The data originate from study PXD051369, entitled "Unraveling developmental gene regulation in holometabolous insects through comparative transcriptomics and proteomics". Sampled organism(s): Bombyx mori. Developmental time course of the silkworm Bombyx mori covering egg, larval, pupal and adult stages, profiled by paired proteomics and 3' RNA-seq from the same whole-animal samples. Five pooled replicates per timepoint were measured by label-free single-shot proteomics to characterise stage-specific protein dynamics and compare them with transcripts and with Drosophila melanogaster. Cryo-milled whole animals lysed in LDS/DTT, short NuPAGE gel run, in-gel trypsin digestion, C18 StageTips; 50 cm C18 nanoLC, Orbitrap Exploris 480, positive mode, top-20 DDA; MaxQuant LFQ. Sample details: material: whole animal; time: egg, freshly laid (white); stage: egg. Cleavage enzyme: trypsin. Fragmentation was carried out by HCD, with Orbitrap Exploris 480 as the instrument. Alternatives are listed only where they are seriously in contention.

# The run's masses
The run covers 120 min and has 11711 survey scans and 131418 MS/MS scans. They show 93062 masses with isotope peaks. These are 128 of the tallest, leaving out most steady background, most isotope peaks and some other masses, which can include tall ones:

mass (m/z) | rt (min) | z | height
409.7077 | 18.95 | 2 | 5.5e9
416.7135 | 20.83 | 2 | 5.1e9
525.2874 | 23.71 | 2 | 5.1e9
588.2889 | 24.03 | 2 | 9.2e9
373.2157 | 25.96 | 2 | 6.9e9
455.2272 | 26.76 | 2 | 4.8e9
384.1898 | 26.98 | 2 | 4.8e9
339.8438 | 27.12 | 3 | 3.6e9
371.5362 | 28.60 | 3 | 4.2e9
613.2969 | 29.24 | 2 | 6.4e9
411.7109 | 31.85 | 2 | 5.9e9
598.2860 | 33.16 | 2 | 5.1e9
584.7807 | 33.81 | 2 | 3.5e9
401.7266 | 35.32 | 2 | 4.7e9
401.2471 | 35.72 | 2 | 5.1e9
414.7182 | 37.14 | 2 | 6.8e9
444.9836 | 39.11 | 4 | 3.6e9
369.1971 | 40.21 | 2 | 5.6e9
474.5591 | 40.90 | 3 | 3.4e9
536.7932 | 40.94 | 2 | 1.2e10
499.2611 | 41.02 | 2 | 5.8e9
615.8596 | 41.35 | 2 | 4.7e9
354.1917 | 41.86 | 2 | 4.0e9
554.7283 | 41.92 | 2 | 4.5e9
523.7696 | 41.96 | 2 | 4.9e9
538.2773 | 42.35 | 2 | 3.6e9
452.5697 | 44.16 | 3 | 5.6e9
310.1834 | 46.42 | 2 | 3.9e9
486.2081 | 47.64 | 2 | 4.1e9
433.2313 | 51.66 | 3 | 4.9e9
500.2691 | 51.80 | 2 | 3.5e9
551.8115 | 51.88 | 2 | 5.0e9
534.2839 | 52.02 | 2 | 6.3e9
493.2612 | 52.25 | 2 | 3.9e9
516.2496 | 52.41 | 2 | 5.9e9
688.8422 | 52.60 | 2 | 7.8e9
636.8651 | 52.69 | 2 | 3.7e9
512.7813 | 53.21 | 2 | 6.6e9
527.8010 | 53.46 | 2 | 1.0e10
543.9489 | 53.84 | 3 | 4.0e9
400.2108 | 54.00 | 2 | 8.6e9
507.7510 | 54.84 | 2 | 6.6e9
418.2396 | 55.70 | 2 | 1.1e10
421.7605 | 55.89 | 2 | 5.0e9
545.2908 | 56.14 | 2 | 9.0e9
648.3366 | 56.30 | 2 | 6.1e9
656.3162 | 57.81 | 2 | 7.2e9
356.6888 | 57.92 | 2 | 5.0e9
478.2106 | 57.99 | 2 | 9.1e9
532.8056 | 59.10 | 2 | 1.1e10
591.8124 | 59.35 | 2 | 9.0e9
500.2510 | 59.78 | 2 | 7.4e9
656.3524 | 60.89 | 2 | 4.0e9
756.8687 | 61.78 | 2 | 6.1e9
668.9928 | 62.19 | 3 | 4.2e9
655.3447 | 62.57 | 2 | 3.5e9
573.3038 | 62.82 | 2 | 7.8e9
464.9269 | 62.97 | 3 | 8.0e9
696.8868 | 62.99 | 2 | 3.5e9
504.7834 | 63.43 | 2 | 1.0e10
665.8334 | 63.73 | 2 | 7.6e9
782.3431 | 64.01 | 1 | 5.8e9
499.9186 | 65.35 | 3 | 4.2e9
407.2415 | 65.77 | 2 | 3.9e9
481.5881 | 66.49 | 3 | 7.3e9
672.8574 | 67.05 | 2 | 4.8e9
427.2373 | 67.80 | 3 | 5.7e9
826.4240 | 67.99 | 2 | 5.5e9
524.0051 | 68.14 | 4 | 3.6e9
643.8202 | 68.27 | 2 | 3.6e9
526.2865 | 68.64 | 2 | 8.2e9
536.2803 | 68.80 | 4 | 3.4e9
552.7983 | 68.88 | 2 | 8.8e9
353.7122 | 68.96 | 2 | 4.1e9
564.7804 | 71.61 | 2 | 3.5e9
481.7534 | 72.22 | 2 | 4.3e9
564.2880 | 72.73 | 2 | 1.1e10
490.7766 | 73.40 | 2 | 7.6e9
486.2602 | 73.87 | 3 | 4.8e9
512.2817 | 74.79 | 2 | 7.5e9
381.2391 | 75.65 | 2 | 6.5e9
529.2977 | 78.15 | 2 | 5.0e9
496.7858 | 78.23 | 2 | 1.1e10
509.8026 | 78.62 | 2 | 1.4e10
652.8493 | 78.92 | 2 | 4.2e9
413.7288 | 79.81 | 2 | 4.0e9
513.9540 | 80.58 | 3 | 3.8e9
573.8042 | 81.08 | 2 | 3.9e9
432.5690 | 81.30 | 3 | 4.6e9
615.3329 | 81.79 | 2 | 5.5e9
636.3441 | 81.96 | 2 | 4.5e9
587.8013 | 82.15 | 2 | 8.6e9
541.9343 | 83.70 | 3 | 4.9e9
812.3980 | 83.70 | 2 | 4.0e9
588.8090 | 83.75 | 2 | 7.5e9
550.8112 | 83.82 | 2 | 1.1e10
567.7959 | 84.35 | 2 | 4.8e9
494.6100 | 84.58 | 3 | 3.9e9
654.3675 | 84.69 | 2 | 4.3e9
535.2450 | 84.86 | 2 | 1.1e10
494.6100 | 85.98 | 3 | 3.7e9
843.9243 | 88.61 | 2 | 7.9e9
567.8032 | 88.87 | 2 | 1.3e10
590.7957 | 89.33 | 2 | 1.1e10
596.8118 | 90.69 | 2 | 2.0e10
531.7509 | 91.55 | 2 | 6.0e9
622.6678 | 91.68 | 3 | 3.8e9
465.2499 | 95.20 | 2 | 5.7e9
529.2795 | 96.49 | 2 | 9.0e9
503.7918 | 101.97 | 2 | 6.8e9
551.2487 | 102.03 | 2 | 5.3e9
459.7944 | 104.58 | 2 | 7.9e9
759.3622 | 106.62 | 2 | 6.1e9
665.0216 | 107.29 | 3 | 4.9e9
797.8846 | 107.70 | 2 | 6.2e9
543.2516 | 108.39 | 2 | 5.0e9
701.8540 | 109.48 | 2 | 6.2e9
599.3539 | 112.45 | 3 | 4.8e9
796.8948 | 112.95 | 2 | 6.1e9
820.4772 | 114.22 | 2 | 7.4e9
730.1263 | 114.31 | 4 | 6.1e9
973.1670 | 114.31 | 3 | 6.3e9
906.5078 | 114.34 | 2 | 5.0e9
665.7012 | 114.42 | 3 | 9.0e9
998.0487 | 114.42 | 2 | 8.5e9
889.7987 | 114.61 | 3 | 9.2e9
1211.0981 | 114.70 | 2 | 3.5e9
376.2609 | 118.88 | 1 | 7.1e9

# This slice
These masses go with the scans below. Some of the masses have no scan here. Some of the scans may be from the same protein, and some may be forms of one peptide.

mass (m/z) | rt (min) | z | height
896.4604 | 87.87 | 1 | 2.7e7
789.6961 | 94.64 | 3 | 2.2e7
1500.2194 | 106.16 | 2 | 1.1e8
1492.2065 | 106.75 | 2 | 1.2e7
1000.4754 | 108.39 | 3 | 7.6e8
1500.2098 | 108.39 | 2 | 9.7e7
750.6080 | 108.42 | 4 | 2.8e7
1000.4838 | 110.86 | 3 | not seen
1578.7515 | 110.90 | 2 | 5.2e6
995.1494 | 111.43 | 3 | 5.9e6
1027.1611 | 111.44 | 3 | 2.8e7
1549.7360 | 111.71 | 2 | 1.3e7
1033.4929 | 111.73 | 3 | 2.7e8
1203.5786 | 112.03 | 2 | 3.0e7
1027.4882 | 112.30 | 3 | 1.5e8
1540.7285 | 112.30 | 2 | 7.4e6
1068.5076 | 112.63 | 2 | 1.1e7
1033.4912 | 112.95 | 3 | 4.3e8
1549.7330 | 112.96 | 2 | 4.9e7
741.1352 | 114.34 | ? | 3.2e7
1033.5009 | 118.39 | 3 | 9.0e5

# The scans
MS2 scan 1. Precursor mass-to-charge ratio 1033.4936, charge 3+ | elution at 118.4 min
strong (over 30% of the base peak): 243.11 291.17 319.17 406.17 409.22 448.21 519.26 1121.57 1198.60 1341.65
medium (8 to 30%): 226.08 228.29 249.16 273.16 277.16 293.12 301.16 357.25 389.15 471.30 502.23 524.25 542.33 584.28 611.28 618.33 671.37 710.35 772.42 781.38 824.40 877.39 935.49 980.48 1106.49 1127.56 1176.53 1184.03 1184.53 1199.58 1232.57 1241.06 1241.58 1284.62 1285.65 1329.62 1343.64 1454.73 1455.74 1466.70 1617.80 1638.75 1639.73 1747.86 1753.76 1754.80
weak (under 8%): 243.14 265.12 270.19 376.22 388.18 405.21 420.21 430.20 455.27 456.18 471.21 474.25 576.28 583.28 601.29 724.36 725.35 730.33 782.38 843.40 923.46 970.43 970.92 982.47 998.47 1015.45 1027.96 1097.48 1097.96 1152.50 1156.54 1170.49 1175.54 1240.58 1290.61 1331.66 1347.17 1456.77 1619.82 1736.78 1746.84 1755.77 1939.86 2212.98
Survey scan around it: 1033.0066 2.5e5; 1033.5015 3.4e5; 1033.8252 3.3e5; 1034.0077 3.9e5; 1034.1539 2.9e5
Fragment annotation: b2-NH3+ (226.08), b2+ (243.11), YL-CO internal (249.16), VLG internal (270.19), YL internal (277.16), YLV internal (376.22), b3-NH3+ (389.15), b3+ (406.17), y3+ (409.22), b4-NH3+ (502.23), b4+ (519.26), y4+ (524.25), b5-NH3+ (601.29), b5+ (618.33), y6+ (710.35), y13-NH3++ (725.35), y7+ (824.40), y16++ (877.39), y8+ (923.46), y17++ (970.43), y9+ (980.48), y20-H2O++ (1097.48), y20-NH3++ (1097.96), y20++ (1106.49), y10+ (1127.56), y22-H2O++ (1175.54), y22++ (1184.53), y11+ (1198.60), y23-NH3++ (1232.57), y23++ (1241.06), y24++ (1290.61), y12+ (1329.62), y25++ (1347.17), y13+ (1466.70), y15+ (1638.75), y16-NH3+ (1736.78), y16+ (1753.76), y17+ (1939.86)
Suggested sequence: NQYLVLGVGTNWN(+0.98)GDHMAFGVNSVDSFR, 90%
Protein: Low molecular mass lipoprotein 3 (LP3, Q00802) (or a close relative)

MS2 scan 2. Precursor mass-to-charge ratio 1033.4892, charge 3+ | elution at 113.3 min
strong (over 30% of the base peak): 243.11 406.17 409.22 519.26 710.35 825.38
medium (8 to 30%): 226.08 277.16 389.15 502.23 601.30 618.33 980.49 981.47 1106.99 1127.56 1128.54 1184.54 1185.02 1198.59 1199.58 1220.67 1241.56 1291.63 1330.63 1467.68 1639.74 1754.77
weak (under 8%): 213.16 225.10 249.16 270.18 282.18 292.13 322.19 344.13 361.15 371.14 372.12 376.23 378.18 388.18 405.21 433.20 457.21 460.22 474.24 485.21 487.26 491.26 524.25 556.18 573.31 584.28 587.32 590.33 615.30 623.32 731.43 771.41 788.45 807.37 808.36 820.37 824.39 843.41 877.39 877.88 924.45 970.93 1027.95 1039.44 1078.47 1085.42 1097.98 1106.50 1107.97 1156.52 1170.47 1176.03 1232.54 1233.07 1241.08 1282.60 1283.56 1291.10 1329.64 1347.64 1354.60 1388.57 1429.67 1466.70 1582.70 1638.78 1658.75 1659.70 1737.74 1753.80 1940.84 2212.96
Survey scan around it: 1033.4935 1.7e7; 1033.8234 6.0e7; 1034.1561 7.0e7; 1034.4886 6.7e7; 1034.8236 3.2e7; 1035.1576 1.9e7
The same precursor as scan 1, but 5 min earlier. A modification may sit on another residue here, which would move the fragments between the two sites. Recurring here: scan 1's b5+, y3+, y4+, y6+, y16++, y20++, y22++ and y23++.
Fragment annotation: LV internal (213.16), b2-H2O+ (225.10), b2-NH3+ (226.08), b2+ (243.11), YL-CO internal (249.16), VLG internal (270.18), YL internal (277.16), QY internal (292.13), y2+ (322.19), YLV internal (376.23), a3+ (378.18), b3-NH3+ (389.15), QYL internal (405.21), b3+ (406.17), y3+ (409.22), a4+ (491.26), b4-NH3+ (502.23), b4+ (519.26), y4+ (524.25), a5+ (590.33), b5-NH3+ (601.30), b5+ (618.33), y5+ (623.32), y6+ (710.35), b7-NH3+ (771.41), b7+ (788.45), y7-H2O+ (807.37), y7-NH3+ (808.36), y15++ (820.37), y7+ (825.38), y16++ (877.39), y8+ (924.45), y9+ (981.47), y20-NH3++ (1097.98), y20++ (1106.50), y10+ (1128.54), y22-NH3++ (1176.03), y22++ (1184.54), y11+ (1199.58), y23++ (1241.08), y12+ (1330.63), y13+ (1467.68), y14+ (1582.70), y15+ (1639.74), y16+ (1753.80)
Suggested sequence: NQYLVLGVGTNWNGDHMAFGVN(+0.98)SVDSFR, 99%
Protein: Low molecular mass lipoprotein 3 (LP3, Q00802) (or a close relative)

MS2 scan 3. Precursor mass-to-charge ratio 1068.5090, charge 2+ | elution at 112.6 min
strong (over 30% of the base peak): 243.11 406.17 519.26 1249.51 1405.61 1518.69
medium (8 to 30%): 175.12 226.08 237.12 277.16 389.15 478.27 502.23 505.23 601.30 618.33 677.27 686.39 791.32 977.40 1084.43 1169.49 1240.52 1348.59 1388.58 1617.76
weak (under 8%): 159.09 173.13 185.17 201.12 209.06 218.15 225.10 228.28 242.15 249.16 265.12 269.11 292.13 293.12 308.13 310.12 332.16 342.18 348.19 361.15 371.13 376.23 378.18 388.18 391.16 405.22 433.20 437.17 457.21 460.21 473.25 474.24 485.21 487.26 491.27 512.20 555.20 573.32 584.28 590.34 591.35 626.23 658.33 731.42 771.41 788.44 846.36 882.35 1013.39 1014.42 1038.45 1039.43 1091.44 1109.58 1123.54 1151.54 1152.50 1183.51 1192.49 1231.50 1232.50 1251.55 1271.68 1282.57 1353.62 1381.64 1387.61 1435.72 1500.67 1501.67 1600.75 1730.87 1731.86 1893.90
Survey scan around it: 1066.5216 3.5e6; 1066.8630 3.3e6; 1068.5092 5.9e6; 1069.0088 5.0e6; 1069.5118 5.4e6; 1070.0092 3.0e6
Compared with scan 2, the neutral mass is about 962.44 Da lighter. Shared peaks include scan 2's b2+, b3+, b4+, b5+ and b7+. Moved by the same mass: that scan's y13+ to 505.23 (y4+ here).
Fragment annotation: immonium W (159.09), b2-H2O+ (225.10), b2-NH3+ (226.08), y2+ (237.12), b2+ (243.11), YL-CO internal (249.16), HM internal (269.11), YL internal (277.16), QY internal (292.13), GDH internal (310.12), YLV internal (376.23), a3+ (378.18), b3-NH3+ (389.15), QYL internal (405.22), b3+ (406.17), b4-NH3+ (502.23), y4+ (505.23), b4+ (519.26), a5+ (590.34), b5-NH3+ (601.30), b5+ (618.33), y6+ (677.27), b6+ (731.42), b7-NH3+ (771.41), b7+ (788.44), y7+ (791.32), y8+ (977.40), y9+ (1091.44), y10+ (1192.49), y11-H2O+ (1231.50), y11-H2O+ isotope (1232.50), y11+ (1249.51), y12+ (1348.59), y13-H2O+ (1387.61), y13-NH3+ (1388.58), y13+ (1405.61), y14-H2O+ (1500.67), y14-NH3+ (1501.67), y14+ (1518.69), y15-NH3+ (1600.75), y15+ (1617.76), y17+ (1893.90)
Suggested sequence: NQYLVLGVGTNWNGDHMAF, 99%
Protein: Low molecular mass lipoprotein 3 (LP3, Q00802) (or a close relative)

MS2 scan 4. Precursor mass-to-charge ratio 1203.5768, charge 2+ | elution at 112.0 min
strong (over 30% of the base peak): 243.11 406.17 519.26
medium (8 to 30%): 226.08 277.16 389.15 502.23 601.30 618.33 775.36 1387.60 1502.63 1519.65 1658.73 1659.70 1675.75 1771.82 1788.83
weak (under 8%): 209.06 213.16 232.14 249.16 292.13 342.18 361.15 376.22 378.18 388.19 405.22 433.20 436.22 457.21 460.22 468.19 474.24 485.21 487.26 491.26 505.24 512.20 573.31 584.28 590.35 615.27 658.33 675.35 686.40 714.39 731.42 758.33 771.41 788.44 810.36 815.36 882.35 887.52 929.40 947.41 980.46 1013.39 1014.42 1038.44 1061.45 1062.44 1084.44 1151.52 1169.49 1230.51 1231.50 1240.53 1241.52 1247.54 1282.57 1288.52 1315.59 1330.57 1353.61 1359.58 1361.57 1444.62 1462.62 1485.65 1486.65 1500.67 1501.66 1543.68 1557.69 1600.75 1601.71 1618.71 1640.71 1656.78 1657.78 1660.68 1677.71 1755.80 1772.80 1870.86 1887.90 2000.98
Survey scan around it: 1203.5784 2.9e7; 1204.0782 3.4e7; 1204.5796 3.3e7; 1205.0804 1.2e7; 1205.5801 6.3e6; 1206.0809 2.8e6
Against scan 3, the neutral mass is about 270.14 Da heavier. The peaks in common include scan 3's b2+, b3+, b4+, b5+, b6+ and b7+. Moved by the same mass: that scan's y4+ to 775.36 (y7+ here), y6+ to 947.41 (y9+ here), y7+ to 1061.45 (y10+ here), y8+ to 1247.54 (y11+ here), y9+ to 1361.57 (y12+ here).
Fragment annotation: LV internal (213.16), b2-NH3+ (226.08), b2+ (243.11), YL-CO internal (249.16), YL internal (277.16), QY internal (292.13), YLV internal (376.22), a3+ (378.18), b3-NH3+ (389.15), QYL internal (405.22), b3+ (406.17), y4+ (436.22), a4+ (491.26), b4-NH3+ (502.23), b4+ (519.26), b5-NH3+ (601.30), y11-H2O++ (615.27), b5+ (618.33), b6-NH3+ (714.39), b6+ (731.42), y7-NH3+ (758.33), b7-NH3+ (771.41), y7+ (775.36), b7+ (788.44), b8+ (887.52), y9-H2O+ (929.40), y9+ (947.41), y10+ (1061.45), y11-NH3+ (1230.51), y11+ (1247.54), y12+ (1361.57), y13-H2O+ (1444.62), y13+ (1462.62), y14-H2O+ (1501.66), y14-NH3+ (1502.63), y14+ (1519.65), y15-NH3+ (1601.71), y15+ (1618.71), y16-NH3+ (1658.73), y16+ (1675.75), y17-NH3+ (1771.82), y17+ (1788.83), y18-NH3+ (1870.86), y18+ (1887.90), y19+ (2000.98)
Suggested sequence: NQYLVLGVGTNWNGDHMAFGVN, 99%
Protein: Low molecular mass lipoprotein 3 (LP3, Q00802) (or a close relative)

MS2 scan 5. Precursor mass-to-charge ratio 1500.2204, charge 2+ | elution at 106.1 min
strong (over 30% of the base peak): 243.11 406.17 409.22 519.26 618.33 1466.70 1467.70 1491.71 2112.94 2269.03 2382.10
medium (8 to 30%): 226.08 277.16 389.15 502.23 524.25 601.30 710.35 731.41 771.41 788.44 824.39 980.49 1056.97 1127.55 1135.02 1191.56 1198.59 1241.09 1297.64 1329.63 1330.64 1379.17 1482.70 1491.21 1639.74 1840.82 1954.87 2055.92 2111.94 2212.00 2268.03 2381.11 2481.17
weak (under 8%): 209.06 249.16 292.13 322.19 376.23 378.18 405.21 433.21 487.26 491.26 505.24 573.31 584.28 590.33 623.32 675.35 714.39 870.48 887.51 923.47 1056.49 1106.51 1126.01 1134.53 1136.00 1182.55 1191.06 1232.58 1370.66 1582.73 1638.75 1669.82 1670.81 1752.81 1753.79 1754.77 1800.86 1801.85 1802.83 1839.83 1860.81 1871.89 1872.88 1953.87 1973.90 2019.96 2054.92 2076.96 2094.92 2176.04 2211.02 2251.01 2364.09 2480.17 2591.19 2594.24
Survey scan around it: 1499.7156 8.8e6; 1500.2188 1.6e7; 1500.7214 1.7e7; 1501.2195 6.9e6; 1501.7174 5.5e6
Against scan 2, the neutral mass is about 99.02 Da lighter. Recurring here: that scan's y2+, y3+, y4+, y5+ and y6+.
Fragment annotation: b2+ (292.13), y2+ (322.19), YLV internal (376.23), b3+ (405.21), y3+ (409.22), b4-NH3+ (487.26), y4+ (524.25), y5+ (623.32), y6+ (710.35), y7+ (824.39), y8+ (923.47), y9+ (980.49), y10+ (1127.55), y11+ (1198.59), y12+ (1329.63), y12+ isotope (1330.64), y13+ (1466.70), y13+ isotope (1467.70), p-H2O++ (1491.21), p-NH3++ (1491.71), y15+ (1638.75), y15+ isotope (1639.74), b15+ (1670.81), b16+ (1801.85), b17+ (1872.88), y17+ (1954.87), b18+ (2019.96), b19+ (2076.96), b20+ (2176.04), b24+ (2591.19)
Suggested sequence: QYLVLGVGTNW(+15.99)NGDHMAFGVNSVDSFR, 99%
Protein: Low molecular mass lipoprotein 3 (LP3, Q00802) (or a close relative)

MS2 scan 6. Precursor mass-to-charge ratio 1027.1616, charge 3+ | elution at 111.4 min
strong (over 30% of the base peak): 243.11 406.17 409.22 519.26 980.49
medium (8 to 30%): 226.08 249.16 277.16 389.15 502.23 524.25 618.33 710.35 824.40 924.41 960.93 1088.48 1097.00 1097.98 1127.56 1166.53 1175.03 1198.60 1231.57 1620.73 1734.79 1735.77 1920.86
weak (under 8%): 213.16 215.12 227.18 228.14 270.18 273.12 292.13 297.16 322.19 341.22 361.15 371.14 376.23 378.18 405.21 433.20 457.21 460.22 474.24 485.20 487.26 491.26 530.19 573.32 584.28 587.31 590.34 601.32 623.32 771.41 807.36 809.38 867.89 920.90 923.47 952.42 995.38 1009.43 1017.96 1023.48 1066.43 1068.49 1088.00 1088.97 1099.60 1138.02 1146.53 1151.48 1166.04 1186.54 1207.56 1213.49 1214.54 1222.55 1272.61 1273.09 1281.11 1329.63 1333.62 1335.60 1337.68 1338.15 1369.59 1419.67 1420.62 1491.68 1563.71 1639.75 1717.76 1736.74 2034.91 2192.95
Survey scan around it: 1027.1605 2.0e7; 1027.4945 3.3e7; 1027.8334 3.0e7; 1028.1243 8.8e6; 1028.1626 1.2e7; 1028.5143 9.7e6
Relative to scan 2, the neutral mass is about 18.98 Da lighter. The peaks in common include that scan's b3+, b4+, b5+, y2+, y3+, y4+, y5+ and y6+. Moved by the same mass, divided by the ion's charge: that scan's y14+ to 1563.71, y15+ to 1620.73, y16+ to 1734.79, y16++ to 867.89, y20++ to 1097.00.
Fragment annotation: LV internal (213.16), a2+ (215.12), b2-NH3+ (226.08), b2+ (243.11), YL-CO internal (249.16), VLG internal (270.18), GTN internal (273.12), YL internal (277.16), y2+ (322.19), YLV internal (376.23), a3+ (378.18), b3-NH3+ (389.15), QYL internal (405.21), b3+ (406.17), y3+ (409.22), a4+ (491.26), b4-NH3+ (502.23), b4+ (519.26), y4+ (524.25), a5+ (590.34), b5+ (618.33), y5+ (623.32), y6+ (710.35), b7-NH3+ (771.41), y7-NH3+ (807.36), y7+ (824.40), y16++ (867.89), y8+ (923.47), y17-NH3++ (952.42), y17++ (960.93), y9+ (980.49), y18-NH3++ (1009.43), y18++ (1017.96), y19++ (1068.49), y20-NH3++ (1088.48), y20++ (1097.00), y10+ (1127.56), y21-NH3++ (1138.02), y21++ (1146.53), y22-H2O++ (1166.04), y22-NH3++ (1166.53), y22++ (1175.03), y11+ (1198.60), y23++ (1231.57), y24-NH3++ (1272.61), y24++ (1281.11), y12+ (1329.63), y14+ (1563.71), y15+ (1620.73), y16-NH3+ (1717.76), y16+ (1734.79), y17+ (1920.86), y18+ (2034.91), y20+ (2192.95)
Suggested sequence: NQYLVLGVGTNWNGD(-18.01)HMAFGVNSVDSFR, 85%; or anything else, 15%
Protein: Low molecular mass lipoprotein 3 (LP3, Q00802) (or a close relative)

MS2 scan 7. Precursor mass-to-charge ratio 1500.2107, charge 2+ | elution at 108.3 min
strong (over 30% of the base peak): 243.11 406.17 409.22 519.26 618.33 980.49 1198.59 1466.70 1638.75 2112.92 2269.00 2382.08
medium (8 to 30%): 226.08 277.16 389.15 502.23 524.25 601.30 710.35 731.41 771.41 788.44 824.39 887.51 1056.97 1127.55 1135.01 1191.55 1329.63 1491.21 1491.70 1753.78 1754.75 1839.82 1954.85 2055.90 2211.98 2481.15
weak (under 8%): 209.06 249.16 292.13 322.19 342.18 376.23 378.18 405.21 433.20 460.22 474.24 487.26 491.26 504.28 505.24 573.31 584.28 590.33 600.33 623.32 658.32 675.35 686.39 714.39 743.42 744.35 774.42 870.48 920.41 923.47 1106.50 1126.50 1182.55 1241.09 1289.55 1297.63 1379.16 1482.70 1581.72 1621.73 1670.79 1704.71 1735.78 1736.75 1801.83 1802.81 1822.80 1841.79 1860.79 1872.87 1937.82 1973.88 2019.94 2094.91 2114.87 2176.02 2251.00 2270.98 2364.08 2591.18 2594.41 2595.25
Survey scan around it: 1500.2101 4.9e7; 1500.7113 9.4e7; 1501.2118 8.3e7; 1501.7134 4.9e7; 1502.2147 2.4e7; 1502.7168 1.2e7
The same precursor as scan 5, but 2 min later. Recurring here: scan 5's y8+, y9+, y10+, y11+, y12+, y13+, y15+ and y17+.
Fragment annotation: b2+ (292.13), y2+ (322.19), YLV internal (376.23), b3+ (405.21), y3+ (409.22), b4-NH3+ (487.26), b4+ (504.28), y4+ (524.25), y5+ (623.32), y6+ (710.35), y7+ (824.39), y8+ (923.47), y9+ (980.49), y10+ (1127.55), y11+ (1198.59), y12+ (1329.63), y13+ (1466.70), p-H2O++ (1491.21), p-NH3++ (1491.70), y14+ (1581.72), y15-NH3+ (1621.73), y15+ (1638.75), b15+ (1670.79), y16-NH3+ (1735.78), b16+ (1801.83), b17+ (1872.87), y17-NH3+ (1937.82), y17+ (1954.85), b18+ (2019.94), b20+ (2176.02), b24+ (2591.18), y24+ (2595.25)
Suggested sequence: QYLVLGVGTNW(+15.99)NGDHMAFGVNSVDSFR, 99%
Protein: Low molecular mass lipoprotein 3 (LP3, Q00802) (or a close relative)

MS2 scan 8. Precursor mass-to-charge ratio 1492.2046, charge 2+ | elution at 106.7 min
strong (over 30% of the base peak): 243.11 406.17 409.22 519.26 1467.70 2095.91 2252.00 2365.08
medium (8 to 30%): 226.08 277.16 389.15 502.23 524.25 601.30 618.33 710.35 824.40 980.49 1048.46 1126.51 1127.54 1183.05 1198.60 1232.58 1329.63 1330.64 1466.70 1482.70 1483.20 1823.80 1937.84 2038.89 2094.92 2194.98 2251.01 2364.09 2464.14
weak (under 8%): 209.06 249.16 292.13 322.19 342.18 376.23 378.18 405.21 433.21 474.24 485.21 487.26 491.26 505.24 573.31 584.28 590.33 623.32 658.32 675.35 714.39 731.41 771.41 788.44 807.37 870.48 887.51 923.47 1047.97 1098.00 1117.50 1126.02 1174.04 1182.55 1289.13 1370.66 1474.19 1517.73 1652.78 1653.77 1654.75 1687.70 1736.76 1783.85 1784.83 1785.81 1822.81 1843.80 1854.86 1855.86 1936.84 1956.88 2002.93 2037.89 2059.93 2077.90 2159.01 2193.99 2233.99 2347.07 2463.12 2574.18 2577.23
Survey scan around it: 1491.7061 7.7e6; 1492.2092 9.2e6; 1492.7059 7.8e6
Against scan 7, this peptide measures about 16.01 Da lighter. Shared peaks include that scan's y4+, y5+, y6+, y7+, y9+, y11+, y12+ and y13+.
Fragment annotation: b2+ (292.13), y2+ (322.19), YLV internal (376.23), b3+ (405.21), y3+ (409.22), b4-NH3+ (487.26), y4+ (524.25), y5+ (623.32), y6+ (710.35), y7-NH3+ (807.37), y7+ (824.40), y9+ (980.49), y11+ (1198.60), y12+ (1329.63), y12+ isotope (1330.64), y13+ (1466.70), y13+ isotope (1467.70), y23-NH3+ (2463.12)
Suggested sequence: QYLVLGVGTNWNGDHMAFGVNSVDSFR, 85%; or anything else, 15%
Protein: Low molecular mass lipoprotein 3 (LP3, Q00802) (or a close relative)

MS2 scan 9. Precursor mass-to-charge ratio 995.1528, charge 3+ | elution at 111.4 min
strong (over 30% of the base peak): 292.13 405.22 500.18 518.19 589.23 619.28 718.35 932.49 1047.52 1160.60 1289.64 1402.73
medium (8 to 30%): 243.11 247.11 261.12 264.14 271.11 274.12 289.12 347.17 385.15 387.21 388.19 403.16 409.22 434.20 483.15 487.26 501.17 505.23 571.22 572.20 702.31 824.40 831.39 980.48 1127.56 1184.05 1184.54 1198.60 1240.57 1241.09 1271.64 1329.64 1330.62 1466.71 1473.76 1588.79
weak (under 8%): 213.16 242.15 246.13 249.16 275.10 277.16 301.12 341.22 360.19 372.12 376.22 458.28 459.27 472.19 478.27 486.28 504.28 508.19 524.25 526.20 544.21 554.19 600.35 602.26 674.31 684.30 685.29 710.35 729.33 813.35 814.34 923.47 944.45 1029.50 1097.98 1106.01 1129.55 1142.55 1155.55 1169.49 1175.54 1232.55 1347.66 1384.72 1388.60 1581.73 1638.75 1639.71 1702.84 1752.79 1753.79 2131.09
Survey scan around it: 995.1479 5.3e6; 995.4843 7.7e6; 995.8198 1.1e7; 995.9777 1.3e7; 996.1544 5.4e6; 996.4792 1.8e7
Same neutral mass as scan 8, at another charge, but 5 min later. The peaks in common include that scan's y3+, y4+, y6+, y7+, y9+, y11+, y12+ and y13+.
Fragment annotation: a2+ (264.14), b2-H2O+ (274.12), b2-NH3+ (275.10), b2+ (292.13), y6-NH3++ (347.17), YLV internal (376.22), b3-H2O+ (387.21), b3-NH3+ (388.19), b3+ (405.22), y3+ (409.22), b4-H2O+ (486.28), b4-NH3+ (487.26), b4+ (504.28), y4+ (524.25), b5-NH3+ (600.35), y6+ (710.35), y7+ (824.40), y8+ (923.47), y9+ (980.48), y20++ (1106.01), y10+ (1127.56), y21++ (1155.55), y22-NH3++ (1175.54), y22++ (1184.05), y22++ isotope (1184.54), y11+ (1198.60), y23++ (1240.57), y12+ (1329.64), b13-H2O+ (1384.72), b13+ (1402.73), y13+ (1466.71), y14+ (1581.73), y15+ (1638.75), y16+ (1752.79), y16+ isotope (1753.79)
Suggested sequence: QYLVLGVGTNWNGDHMAFGVNSVDSFR, 99%
Protein: Low molecular mass lipoprotein 3 (LP3, Q00802) (or a close relative)

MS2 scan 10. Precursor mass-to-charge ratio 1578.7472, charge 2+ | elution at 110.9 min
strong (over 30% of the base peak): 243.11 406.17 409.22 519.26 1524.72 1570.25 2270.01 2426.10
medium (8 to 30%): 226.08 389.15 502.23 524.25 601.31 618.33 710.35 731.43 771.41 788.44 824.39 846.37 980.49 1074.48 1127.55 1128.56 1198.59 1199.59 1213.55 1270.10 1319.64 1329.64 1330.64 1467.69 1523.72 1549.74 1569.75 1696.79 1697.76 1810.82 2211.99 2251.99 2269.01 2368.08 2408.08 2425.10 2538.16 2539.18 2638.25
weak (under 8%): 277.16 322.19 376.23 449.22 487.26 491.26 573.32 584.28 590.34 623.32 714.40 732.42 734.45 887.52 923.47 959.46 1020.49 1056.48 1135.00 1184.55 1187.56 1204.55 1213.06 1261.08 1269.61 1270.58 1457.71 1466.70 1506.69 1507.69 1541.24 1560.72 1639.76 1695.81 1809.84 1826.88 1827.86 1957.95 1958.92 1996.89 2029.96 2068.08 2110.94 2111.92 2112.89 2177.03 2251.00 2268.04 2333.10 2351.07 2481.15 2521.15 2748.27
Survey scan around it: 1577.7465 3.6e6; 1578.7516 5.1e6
Fragment annotation: no assignments
Suggested sequence: no reliable match

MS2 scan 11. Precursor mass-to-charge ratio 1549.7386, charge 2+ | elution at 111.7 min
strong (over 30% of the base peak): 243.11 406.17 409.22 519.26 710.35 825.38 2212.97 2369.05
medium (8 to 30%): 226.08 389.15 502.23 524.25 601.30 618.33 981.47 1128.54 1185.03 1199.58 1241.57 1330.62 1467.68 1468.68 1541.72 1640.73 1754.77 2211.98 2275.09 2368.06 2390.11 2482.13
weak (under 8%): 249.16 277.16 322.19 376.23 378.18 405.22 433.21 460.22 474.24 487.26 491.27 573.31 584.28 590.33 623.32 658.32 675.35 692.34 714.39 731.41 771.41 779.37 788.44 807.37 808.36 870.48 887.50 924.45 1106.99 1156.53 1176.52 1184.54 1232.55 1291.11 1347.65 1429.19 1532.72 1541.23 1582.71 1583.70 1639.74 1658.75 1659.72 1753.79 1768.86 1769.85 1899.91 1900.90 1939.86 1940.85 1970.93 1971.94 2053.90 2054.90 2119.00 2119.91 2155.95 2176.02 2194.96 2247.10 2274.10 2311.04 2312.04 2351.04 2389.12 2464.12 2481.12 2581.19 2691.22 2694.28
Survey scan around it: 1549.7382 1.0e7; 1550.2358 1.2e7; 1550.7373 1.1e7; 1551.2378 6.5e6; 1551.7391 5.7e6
Same neutral mass as scan 1, at another charge, but 7 min earlier. A modification may sit on another residue here, which would move the fragments between the two sites. Shared peaks include that scan's b3+, b4+, b5+, y3+, y4+, y6+, y17+ and y22++.
Fragment annotation: b2-NH3+ (226.08), b2+ (243.11), YL-CO internal (249.16), YL internal (277.16), y2+ (322.19), YLV internal (376.23), a3+ (378.18), b3-NH3+ (389.15), QYL internal (405.22), b3+ (406.17), y3+ (409.22), a4+ (491.27), b4-NH3+ (502.23), b4+ (519.26), y4+ (524.25), a5+ (590.33), b5-NH3+ (601.30), b5+ (618.33), y5+ (623.32), y6-H2O+ (692.34), y6+ (710.35), b6-NH3+ (714.39), b6+ (731.41), b7-NH3+ (771.41), b7+ (788.44), y7-H2O+ (807.37), y7-NH3+ (808.36), y7+ (825.38), b8-NH3+ (870.48), b8+ (887.50), y8+ (924.45), y9+ (981.47), y10+ (1128.54), y22++ (1184.54), y22++ isotope (1185.03), y11+ (1199.58), y23-NH3++ (1232.55), y12+ (1330.62), y13+ (1467.68), y13+ isotope (1468.68), p-NH3++ (1541.23), p-NH3++ isotope (1541.72), y14+ (1582.71), y14+ isotope (1583.70), y15+ (1639.74), b16+ (1768.86), b16+ isotope (1769.85), b17+ (1899.91), y17+ (1939.86), y17+ isotope (1940.85), b18+ (1970.93), b18+ isotope (1971.94), y18+ (2053.90), y18+ isotope (2054.90), y20-NH3+ (2194.96), y20+ (2211.98), b21+ (2274.10), y21+ (2311.04), y21+ isotope (2312.04), y22-NH3+ (2351.04), y22+ (2368.06), b22+ (2389.12), y23-NH3+ (2464.12)
Suggested sequence: NQYLVLGVGTNWNGDHMAFGVN(+0.98)SVDSFR, 99%
Protein: Low molecular mass lipoprotein 3 (LP3, Q00802) (or a close relative)

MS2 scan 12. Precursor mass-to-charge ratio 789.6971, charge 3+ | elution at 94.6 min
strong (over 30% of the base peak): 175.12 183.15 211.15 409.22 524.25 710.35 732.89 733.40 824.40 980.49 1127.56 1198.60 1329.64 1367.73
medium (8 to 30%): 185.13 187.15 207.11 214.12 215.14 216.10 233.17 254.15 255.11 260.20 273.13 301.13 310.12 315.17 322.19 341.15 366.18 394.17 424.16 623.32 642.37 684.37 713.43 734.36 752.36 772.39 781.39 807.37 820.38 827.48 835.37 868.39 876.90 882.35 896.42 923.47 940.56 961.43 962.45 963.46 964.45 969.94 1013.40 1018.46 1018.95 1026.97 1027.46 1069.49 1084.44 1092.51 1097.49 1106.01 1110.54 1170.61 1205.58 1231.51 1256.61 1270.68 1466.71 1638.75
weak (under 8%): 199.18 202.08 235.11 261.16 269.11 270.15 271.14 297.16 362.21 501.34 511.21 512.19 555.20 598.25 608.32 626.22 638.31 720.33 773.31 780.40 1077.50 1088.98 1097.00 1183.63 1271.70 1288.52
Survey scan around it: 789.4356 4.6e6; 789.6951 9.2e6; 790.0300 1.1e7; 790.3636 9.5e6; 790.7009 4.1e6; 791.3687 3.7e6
Compared with scan 8, the neutral mass is about 616.33 Da lighter. Shared peaks include scan 8's y4+, y5+, y6+, y7+, y9+, y11+, y12+ and y13+.
Fragment annotation: y1+ (175.12), NS internal (202.08), SF-CO internal (207.11), b3+ (214.12), TN internal (216.10), SF internal (235.11), HM internal (269.11), GVN internal (271.14), b4-H2O+ (297.16), GDH internal (310.12), b4+ (315.17), y2+ (322.19), y3+ (409.22), NGDH internal (424.16), b10-NH3++ (511.21), y4+ (524.25), y5+ (623.32), y6+ (710.35), y7-NH3+ (807.37), y7+ (824.40), y16-NH3++ (868.39), y16++ (876.90), y8+ (923.47), y17-NH3++ (961.43), y9-NH3+ (963.46), y17++ (969.94), y9+ (980.49), y18++ (1026.97), y20-H2O++ (1097.00), y20-NH3++ (1097.49), y20++ (1106.01), y10-NH3+ (1110.54), y10+ (1127.56), y11+ (1198.60), y12+ (1329.64), y13+ (1466.71), y15+ (1638.75)
Suggested sequence: GVGTNWNGDHMAFGVNSVDSFR, 99%
Protein: Low molecular mass lipoprotein 3 (LP3, Q00802) (or a close relative)

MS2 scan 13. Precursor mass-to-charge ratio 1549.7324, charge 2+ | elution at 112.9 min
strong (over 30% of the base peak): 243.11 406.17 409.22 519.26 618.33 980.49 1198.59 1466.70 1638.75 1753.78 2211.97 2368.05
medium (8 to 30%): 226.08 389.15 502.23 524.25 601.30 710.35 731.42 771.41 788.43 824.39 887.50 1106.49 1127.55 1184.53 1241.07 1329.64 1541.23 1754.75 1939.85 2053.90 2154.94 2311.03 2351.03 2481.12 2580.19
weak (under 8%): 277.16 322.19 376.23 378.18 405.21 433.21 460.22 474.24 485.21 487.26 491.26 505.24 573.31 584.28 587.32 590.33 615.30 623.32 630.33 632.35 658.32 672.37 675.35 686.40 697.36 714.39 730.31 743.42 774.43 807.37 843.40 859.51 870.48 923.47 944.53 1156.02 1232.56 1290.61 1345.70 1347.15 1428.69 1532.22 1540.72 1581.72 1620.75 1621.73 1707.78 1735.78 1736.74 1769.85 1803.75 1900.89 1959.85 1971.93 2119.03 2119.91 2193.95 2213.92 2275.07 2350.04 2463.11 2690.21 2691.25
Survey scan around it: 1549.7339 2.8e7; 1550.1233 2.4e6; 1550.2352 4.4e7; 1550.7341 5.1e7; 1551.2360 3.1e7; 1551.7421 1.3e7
Same neutral mass as scan 2, at another charge and at about the same time. A modification may sit on another residue here, which would move the fragments between the two sites. Shared peaks include that scan's y3+, y4+, y5+, y6+, y16+, y20++, y22++ and y23++.
Fragment annotation: b2-NH3+ (226.08), b2+ (243.11), YL internal (277.16), y2+ (322.19), YLV internal (376.23), a3+ (378.18), b3-NH3+ (389.15), QYL internal (405.21), b3+ (406.17), y3+ (409.22), a4+ (491.26), b4-NH3+ (502.23), b4+ (519.26), y4+ (524.25), a5+ (590.33), b5-NH3+ (601.30), b5+ (618.33), y5+ (623.32), y6+ (710.35), b6-NH3+ (714.39), b6+ (731.42), b7-NH3+ (771.41), b7+ (788.43), y7-NH3+ (807.37), y7+ (824.39), a8+ (859.51), b8-NH3+ (870.48), b8+ (887.50), y8+ (923.47), b9+ (944.53), y9+ (980.49), y20++ (1106.49), y10+ (1127.55), y21++ (1156.02), y22++ (1184.53), y11+ (1198.59), y23-NH3++ (1232.56), y23++ (1241.07), y24++ (1290.61), y12+ (1329.64), b12+ (1345.70), y25++ (1347.15), y26++ (1428.69), y13+ (1466.70), p-H2O++ (1540.72), p-NH3++ (1541.23), y14+ (1581.72), y15-H2O+ (1620.75), y15-NH3+ (1621.73), y15+ (1638.75), y16-NH3+ (1736.74), y16+ (1753.78), b17+ (1900.89), y17+ (1939.85), b18+ (1971.93), y18+ (2053.90), y19+ (2154.94), y20-H2O+ (2193.95), y20+ (2211.97), b21+ (2275.07), y21+ (2311.03), y22-H2O+ (2350.04), y22-NH3+ (2351.03), y22+ (2368.05), y23-H2O+ (2463.11), y23+ (2481.12), y24+ (2580.19)
Suggested sequence: NQYLVLGVGTNWN(+0.98)GDHMAFGVNSVDSFR, 99%
Protein: Low molecular mass lipoprotein 3 (LP3, Q00802) (or a close relative)

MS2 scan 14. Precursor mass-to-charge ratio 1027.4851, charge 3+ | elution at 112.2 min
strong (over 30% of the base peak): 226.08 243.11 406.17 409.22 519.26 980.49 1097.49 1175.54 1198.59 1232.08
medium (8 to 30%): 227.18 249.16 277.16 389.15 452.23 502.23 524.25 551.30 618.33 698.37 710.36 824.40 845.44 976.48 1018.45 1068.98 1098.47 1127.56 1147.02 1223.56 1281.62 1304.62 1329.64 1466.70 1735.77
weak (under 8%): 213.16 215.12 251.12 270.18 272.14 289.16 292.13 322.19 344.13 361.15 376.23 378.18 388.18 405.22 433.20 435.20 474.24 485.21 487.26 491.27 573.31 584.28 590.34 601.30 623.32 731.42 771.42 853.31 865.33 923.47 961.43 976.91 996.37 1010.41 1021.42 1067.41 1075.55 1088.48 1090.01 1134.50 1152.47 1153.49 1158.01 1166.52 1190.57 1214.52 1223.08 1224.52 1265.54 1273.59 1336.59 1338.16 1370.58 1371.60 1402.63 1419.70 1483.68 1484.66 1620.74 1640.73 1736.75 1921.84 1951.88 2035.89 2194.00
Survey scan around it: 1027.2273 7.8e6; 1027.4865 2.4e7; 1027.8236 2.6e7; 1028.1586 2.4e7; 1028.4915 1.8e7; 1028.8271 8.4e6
Compared with scan 6, this peptide measures about 0.97 Da heavier. Recurring here: scan 6's y4+, y5+, y7+, y8+, y9+, y10+, y11+ and y12+. Moved by the same mass, divided by the ion's charge: that scan's y16+ to 1735.77, y17+ to 1921.84, y17++ to 961.43, y18+ to 2035.89, y18++ to 1018.45.
Fragment annotation: LV internal (213.16), a2+ (215.12), b2-NH3+ (226.08), b2+ (243.11), YL-CO internal (249.16), VLG internal (270.18), YL internal (277.16), QY internal (292.13), y2+ (322.19), YLV internal (376.23), a3+ (378.18), b3-NH3+ (389.15), QYL internal (405.22), b3+ (406.17), y3+ (409.22), a4+ (491.27), b4-NH3+ (502.23), b4+ (519.26), y4+ (524.25), a5+ (590.34), b5-NH3+ (601.30), b5+ (618.33), y5+ (623.32), b6+ (731.42), y7+ (824.40), y8+ (923.47), y17++ (961.43), y9+ (980.49), y18++ (1018.45), y19++ (1068.98), y20-H2O++ (1088.48), y20++ (1097.49), y10+ (1127.56), y21++ (1147.02), y22-H2O++ (1166.52), y22++ (1175.54), y11+ (1198.59), y23-NH3++ (1223.56), y12+ (1329.64), y13+ (1466.70), y15-H2O+ (1620.74), y16+ (1735.77), y17+ (1921.84), y18+ (2035.89)
Suggested sequence: NQYLVLGVGTNWN(-17.03)GDHMAFGVNSVDSFR, 70%; or anything else, 30%
Protein: Low molecular mass lipoprotein 3 (LP3, Q00802) (or a close relative), if the peptide is right

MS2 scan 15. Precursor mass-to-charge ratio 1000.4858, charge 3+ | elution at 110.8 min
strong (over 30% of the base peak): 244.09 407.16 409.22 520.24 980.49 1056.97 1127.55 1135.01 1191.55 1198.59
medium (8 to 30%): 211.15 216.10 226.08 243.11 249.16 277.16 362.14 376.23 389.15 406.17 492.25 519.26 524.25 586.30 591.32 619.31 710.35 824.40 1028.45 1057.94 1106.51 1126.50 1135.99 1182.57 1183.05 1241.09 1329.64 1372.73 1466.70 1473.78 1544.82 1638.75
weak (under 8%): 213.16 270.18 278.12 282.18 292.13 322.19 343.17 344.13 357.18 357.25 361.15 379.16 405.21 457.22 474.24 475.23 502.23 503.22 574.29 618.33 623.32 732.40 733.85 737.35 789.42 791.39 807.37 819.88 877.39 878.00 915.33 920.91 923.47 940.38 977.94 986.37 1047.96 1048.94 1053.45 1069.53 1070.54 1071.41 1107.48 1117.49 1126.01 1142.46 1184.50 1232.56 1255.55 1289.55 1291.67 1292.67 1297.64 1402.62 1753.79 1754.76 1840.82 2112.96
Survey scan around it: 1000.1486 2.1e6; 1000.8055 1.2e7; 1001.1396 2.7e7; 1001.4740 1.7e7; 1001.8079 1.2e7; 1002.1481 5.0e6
The same neutral mass as scan 5, at another charge, but 5 min later. Recurring here: scan 5's y7+, y8+, y9+, y10+, y11+, y12+, y13+ and y15+.
Fragment annotation: VLG internal (270.18), b2+ (292.13), y2+ (322.19), YLV internal (376.23), b3+ (405.21), y3+ (409.22), y4+ (524.25), y5+ (623.32), y6+ (710.35), y13++ (733.85), y7-NH3+ (807.37), y15++ (819.88), y7+ (824.40), y8+ (923.47), y17++ (977.94), y9+ (980.49), y10+ (1127.55), y22-H2O++ (1183.05), y11+ (1198.59), y12+ (1329.64), y13+ (1466.70), y15+ (1638.75)
Suggested sequence: QYLVLGVGTNW(+15.99)NGDHMAFGVNSVDSFR, 99%
Protein: Low molecular mass lipoprotein 3 (LP3, Q00802) (or a close relative)

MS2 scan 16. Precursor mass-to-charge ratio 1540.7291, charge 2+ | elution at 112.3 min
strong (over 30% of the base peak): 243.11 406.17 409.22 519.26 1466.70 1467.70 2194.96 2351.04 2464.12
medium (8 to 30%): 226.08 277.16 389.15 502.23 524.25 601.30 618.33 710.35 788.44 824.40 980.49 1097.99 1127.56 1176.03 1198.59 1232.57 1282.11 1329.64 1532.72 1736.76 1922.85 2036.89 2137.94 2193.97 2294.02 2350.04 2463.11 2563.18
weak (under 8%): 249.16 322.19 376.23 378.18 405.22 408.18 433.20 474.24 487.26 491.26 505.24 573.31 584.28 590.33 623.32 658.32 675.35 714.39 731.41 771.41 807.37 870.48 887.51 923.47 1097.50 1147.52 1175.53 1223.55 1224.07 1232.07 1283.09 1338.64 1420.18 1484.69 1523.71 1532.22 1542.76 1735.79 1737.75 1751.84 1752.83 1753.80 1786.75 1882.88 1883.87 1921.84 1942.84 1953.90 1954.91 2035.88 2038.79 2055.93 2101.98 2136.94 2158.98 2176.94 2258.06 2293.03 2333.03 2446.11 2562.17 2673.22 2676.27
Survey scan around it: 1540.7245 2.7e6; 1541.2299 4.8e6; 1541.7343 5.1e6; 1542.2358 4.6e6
Against scan 6, the neutral mass is about 0.98 Da heavier. Shared peaks include scan 6's y5+, y6+, y7+, y8+, y9+, y10+, y11+ and y12+. Shifted by that mass, divided by the ion's charge: that scan's y17+ to 1921.84, y18+ to 2035.88, y20+ to 2193.97, y22++ to 1175.53, y23++ to 1232.07.
Fragment annotation: b2-NH3+ (226.08), b2+ (243.11), YL-CO internal (249.16), YL internal (277.16), y2+ (322.19), YLV internal (376.23), a3+ (378.18), b3-NH3+ (389.15), QYL internal (405.22), b3+ (406.17), y3+ (409.22), a4+ (491.26), b4-NH3+ (502.23), b4+ (519.26), y4+ (524.25), a5+ (590.33), b5-NH3+ (601.30), b5+ (618.33), y5+ (623.32), y6+ (710.35), b6-NH3+ (714.39), b6+ (731.41), b7-NH3+ (771.41), b7+ (788.44), y7-NH3+ (807.37), y7+ (824.40), b8-NH3+ (870.48), b8+ (887.51), y8+ (923.47), y9+ (980.49), y10+ (1127.56), y22++ (1175.53), y11+ (1198.59), y23-NH3++ (1223.55), y23++ (1232.07), y12+ (1329.64), y13+ (1466.70), y13+ isotope (1467.70), p-NH3++ (1532.22), p-NH3++ isotope (1532.72), b16+ (1751.84), b16+ isotope (1752.83), b17+ (1882.88), b17+ isotope (1883.87), y17+ (1921.84), y17+ isotope (1922.85), b18+ (1953.90), y18+ (2035.88), y18+ isotope (2036.89), y19+ (2136.94), y19+ isotope (2137.94), y20-NH3+ (2176.94), y20+ (2193.97), y21+ (2293.03), y22-NH3+ (2333.03), y22+ (2350.04), y23-NH3+ (2446.11)
Suggested sequence: NQYLVLGVGTNWN(-17.03)GDHMAFGVNSVDSFR, 60%; or NQYLVLGVGTN(-17.03)WNGDHMAFGVNSVDSFR, 10%; or anything else, 30%
The fragments leave the site open.
Protein: Low molecular mass lipoprotein 3 (LP3, Q00802) (or a close relative), if the peptide is right

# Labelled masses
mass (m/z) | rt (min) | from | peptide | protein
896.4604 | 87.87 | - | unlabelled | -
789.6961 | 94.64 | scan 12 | GVGTNWNGDHMAFGVNSVDSFR | LP3 (or a close relative)
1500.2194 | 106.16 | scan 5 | QYLVLGVGTNW(+15.99)NGDHMAFGVNSVDSFR | LP3 (or a close relative)
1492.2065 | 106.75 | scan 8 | QYLVLGVGTNWNGDHMAFGVNSVDSFR | LP3 (or a close relative)
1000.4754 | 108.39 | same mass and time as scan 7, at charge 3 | QYLVLGVGTNW(+15.99)NGDHMAFGVNSVDSFR | LP3 (or a close relative)
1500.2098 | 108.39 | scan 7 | QYLVLGVGTNW(+15.99)NGDHMAFGVNSVDSFR | LP3 (or a close relative)
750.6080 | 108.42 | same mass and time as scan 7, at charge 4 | QYLVLGVGTNW(+15.99)NGDHMAFGVNSVDSFR | LP3 (or a close relative)
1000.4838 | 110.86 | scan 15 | QYLVLGVGTNW(+15.99)NGDHMAFGVNSVDSFR | LP3 (or a close relative)
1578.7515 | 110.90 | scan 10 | unlabelled | -
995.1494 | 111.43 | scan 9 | QYLVLGVGTNWNGDHMAFGVNSVDSFR | LP3 (or a close relative)
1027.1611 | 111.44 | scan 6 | NQYLVLGVGTNWNGD(-18.01)HMAFGVNSVDSFR | LP3 (or a close relative)
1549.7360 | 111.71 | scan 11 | NQYLVLGVGTNWNGDHMAFGVN(+0.98)SVDSFR | LP3 (or a close relative)
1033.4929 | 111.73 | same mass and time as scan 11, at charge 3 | NQYLVLGVGTNWNGDHMAFGVN(+0.98)SVDSFR | LP3 (or a close relative)
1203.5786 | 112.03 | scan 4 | NQYLVLGVGTNWNGDHMAFGVN | LP3 (or a close relative)
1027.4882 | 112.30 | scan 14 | NQYLVLGVGTNWN(-17.03)GDHMAFGVNSVDSFR (uncertain) | LP3 (or a close relative), if the peptide is right
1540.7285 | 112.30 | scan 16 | NQYLVLGVGTNWN(-17.03)GDHMAFGVNSVDSFR (uncertain) | LP3 (or a close relative), if the peptide is right
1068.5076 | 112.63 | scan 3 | NQYLVLGVGTNWNGDHMAF | LP3 (or a close relative)
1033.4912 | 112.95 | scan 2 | NQYLVLGVGTNWNGDHMAFGVN(+0.98)SVDSFR | LP3 (or a close relative)
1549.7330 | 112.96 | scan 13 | NQYLVLGVGTNWN(+0.98)GDHMAFGVNSVDSFR | LP3 (or a close relative)
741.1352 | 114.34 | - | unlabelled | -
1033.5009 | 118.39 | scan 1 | NQYLVLGVGTNWN(+0.98)GDHMAFGVNSVDSFR | LP3 (or a close relative)

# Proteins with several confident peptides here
- Scans 1, 2, 3, 4, 5, 6, 7, 8, 9, 11, 12, 13 and 15: 5 peptides of Low molecular mass lipoprotein 3 (LP3, Q00802). These scans cover residues 167-194 of its 256 residues. Each could also come from a close relative. Scans 14 and 16 may belong here too.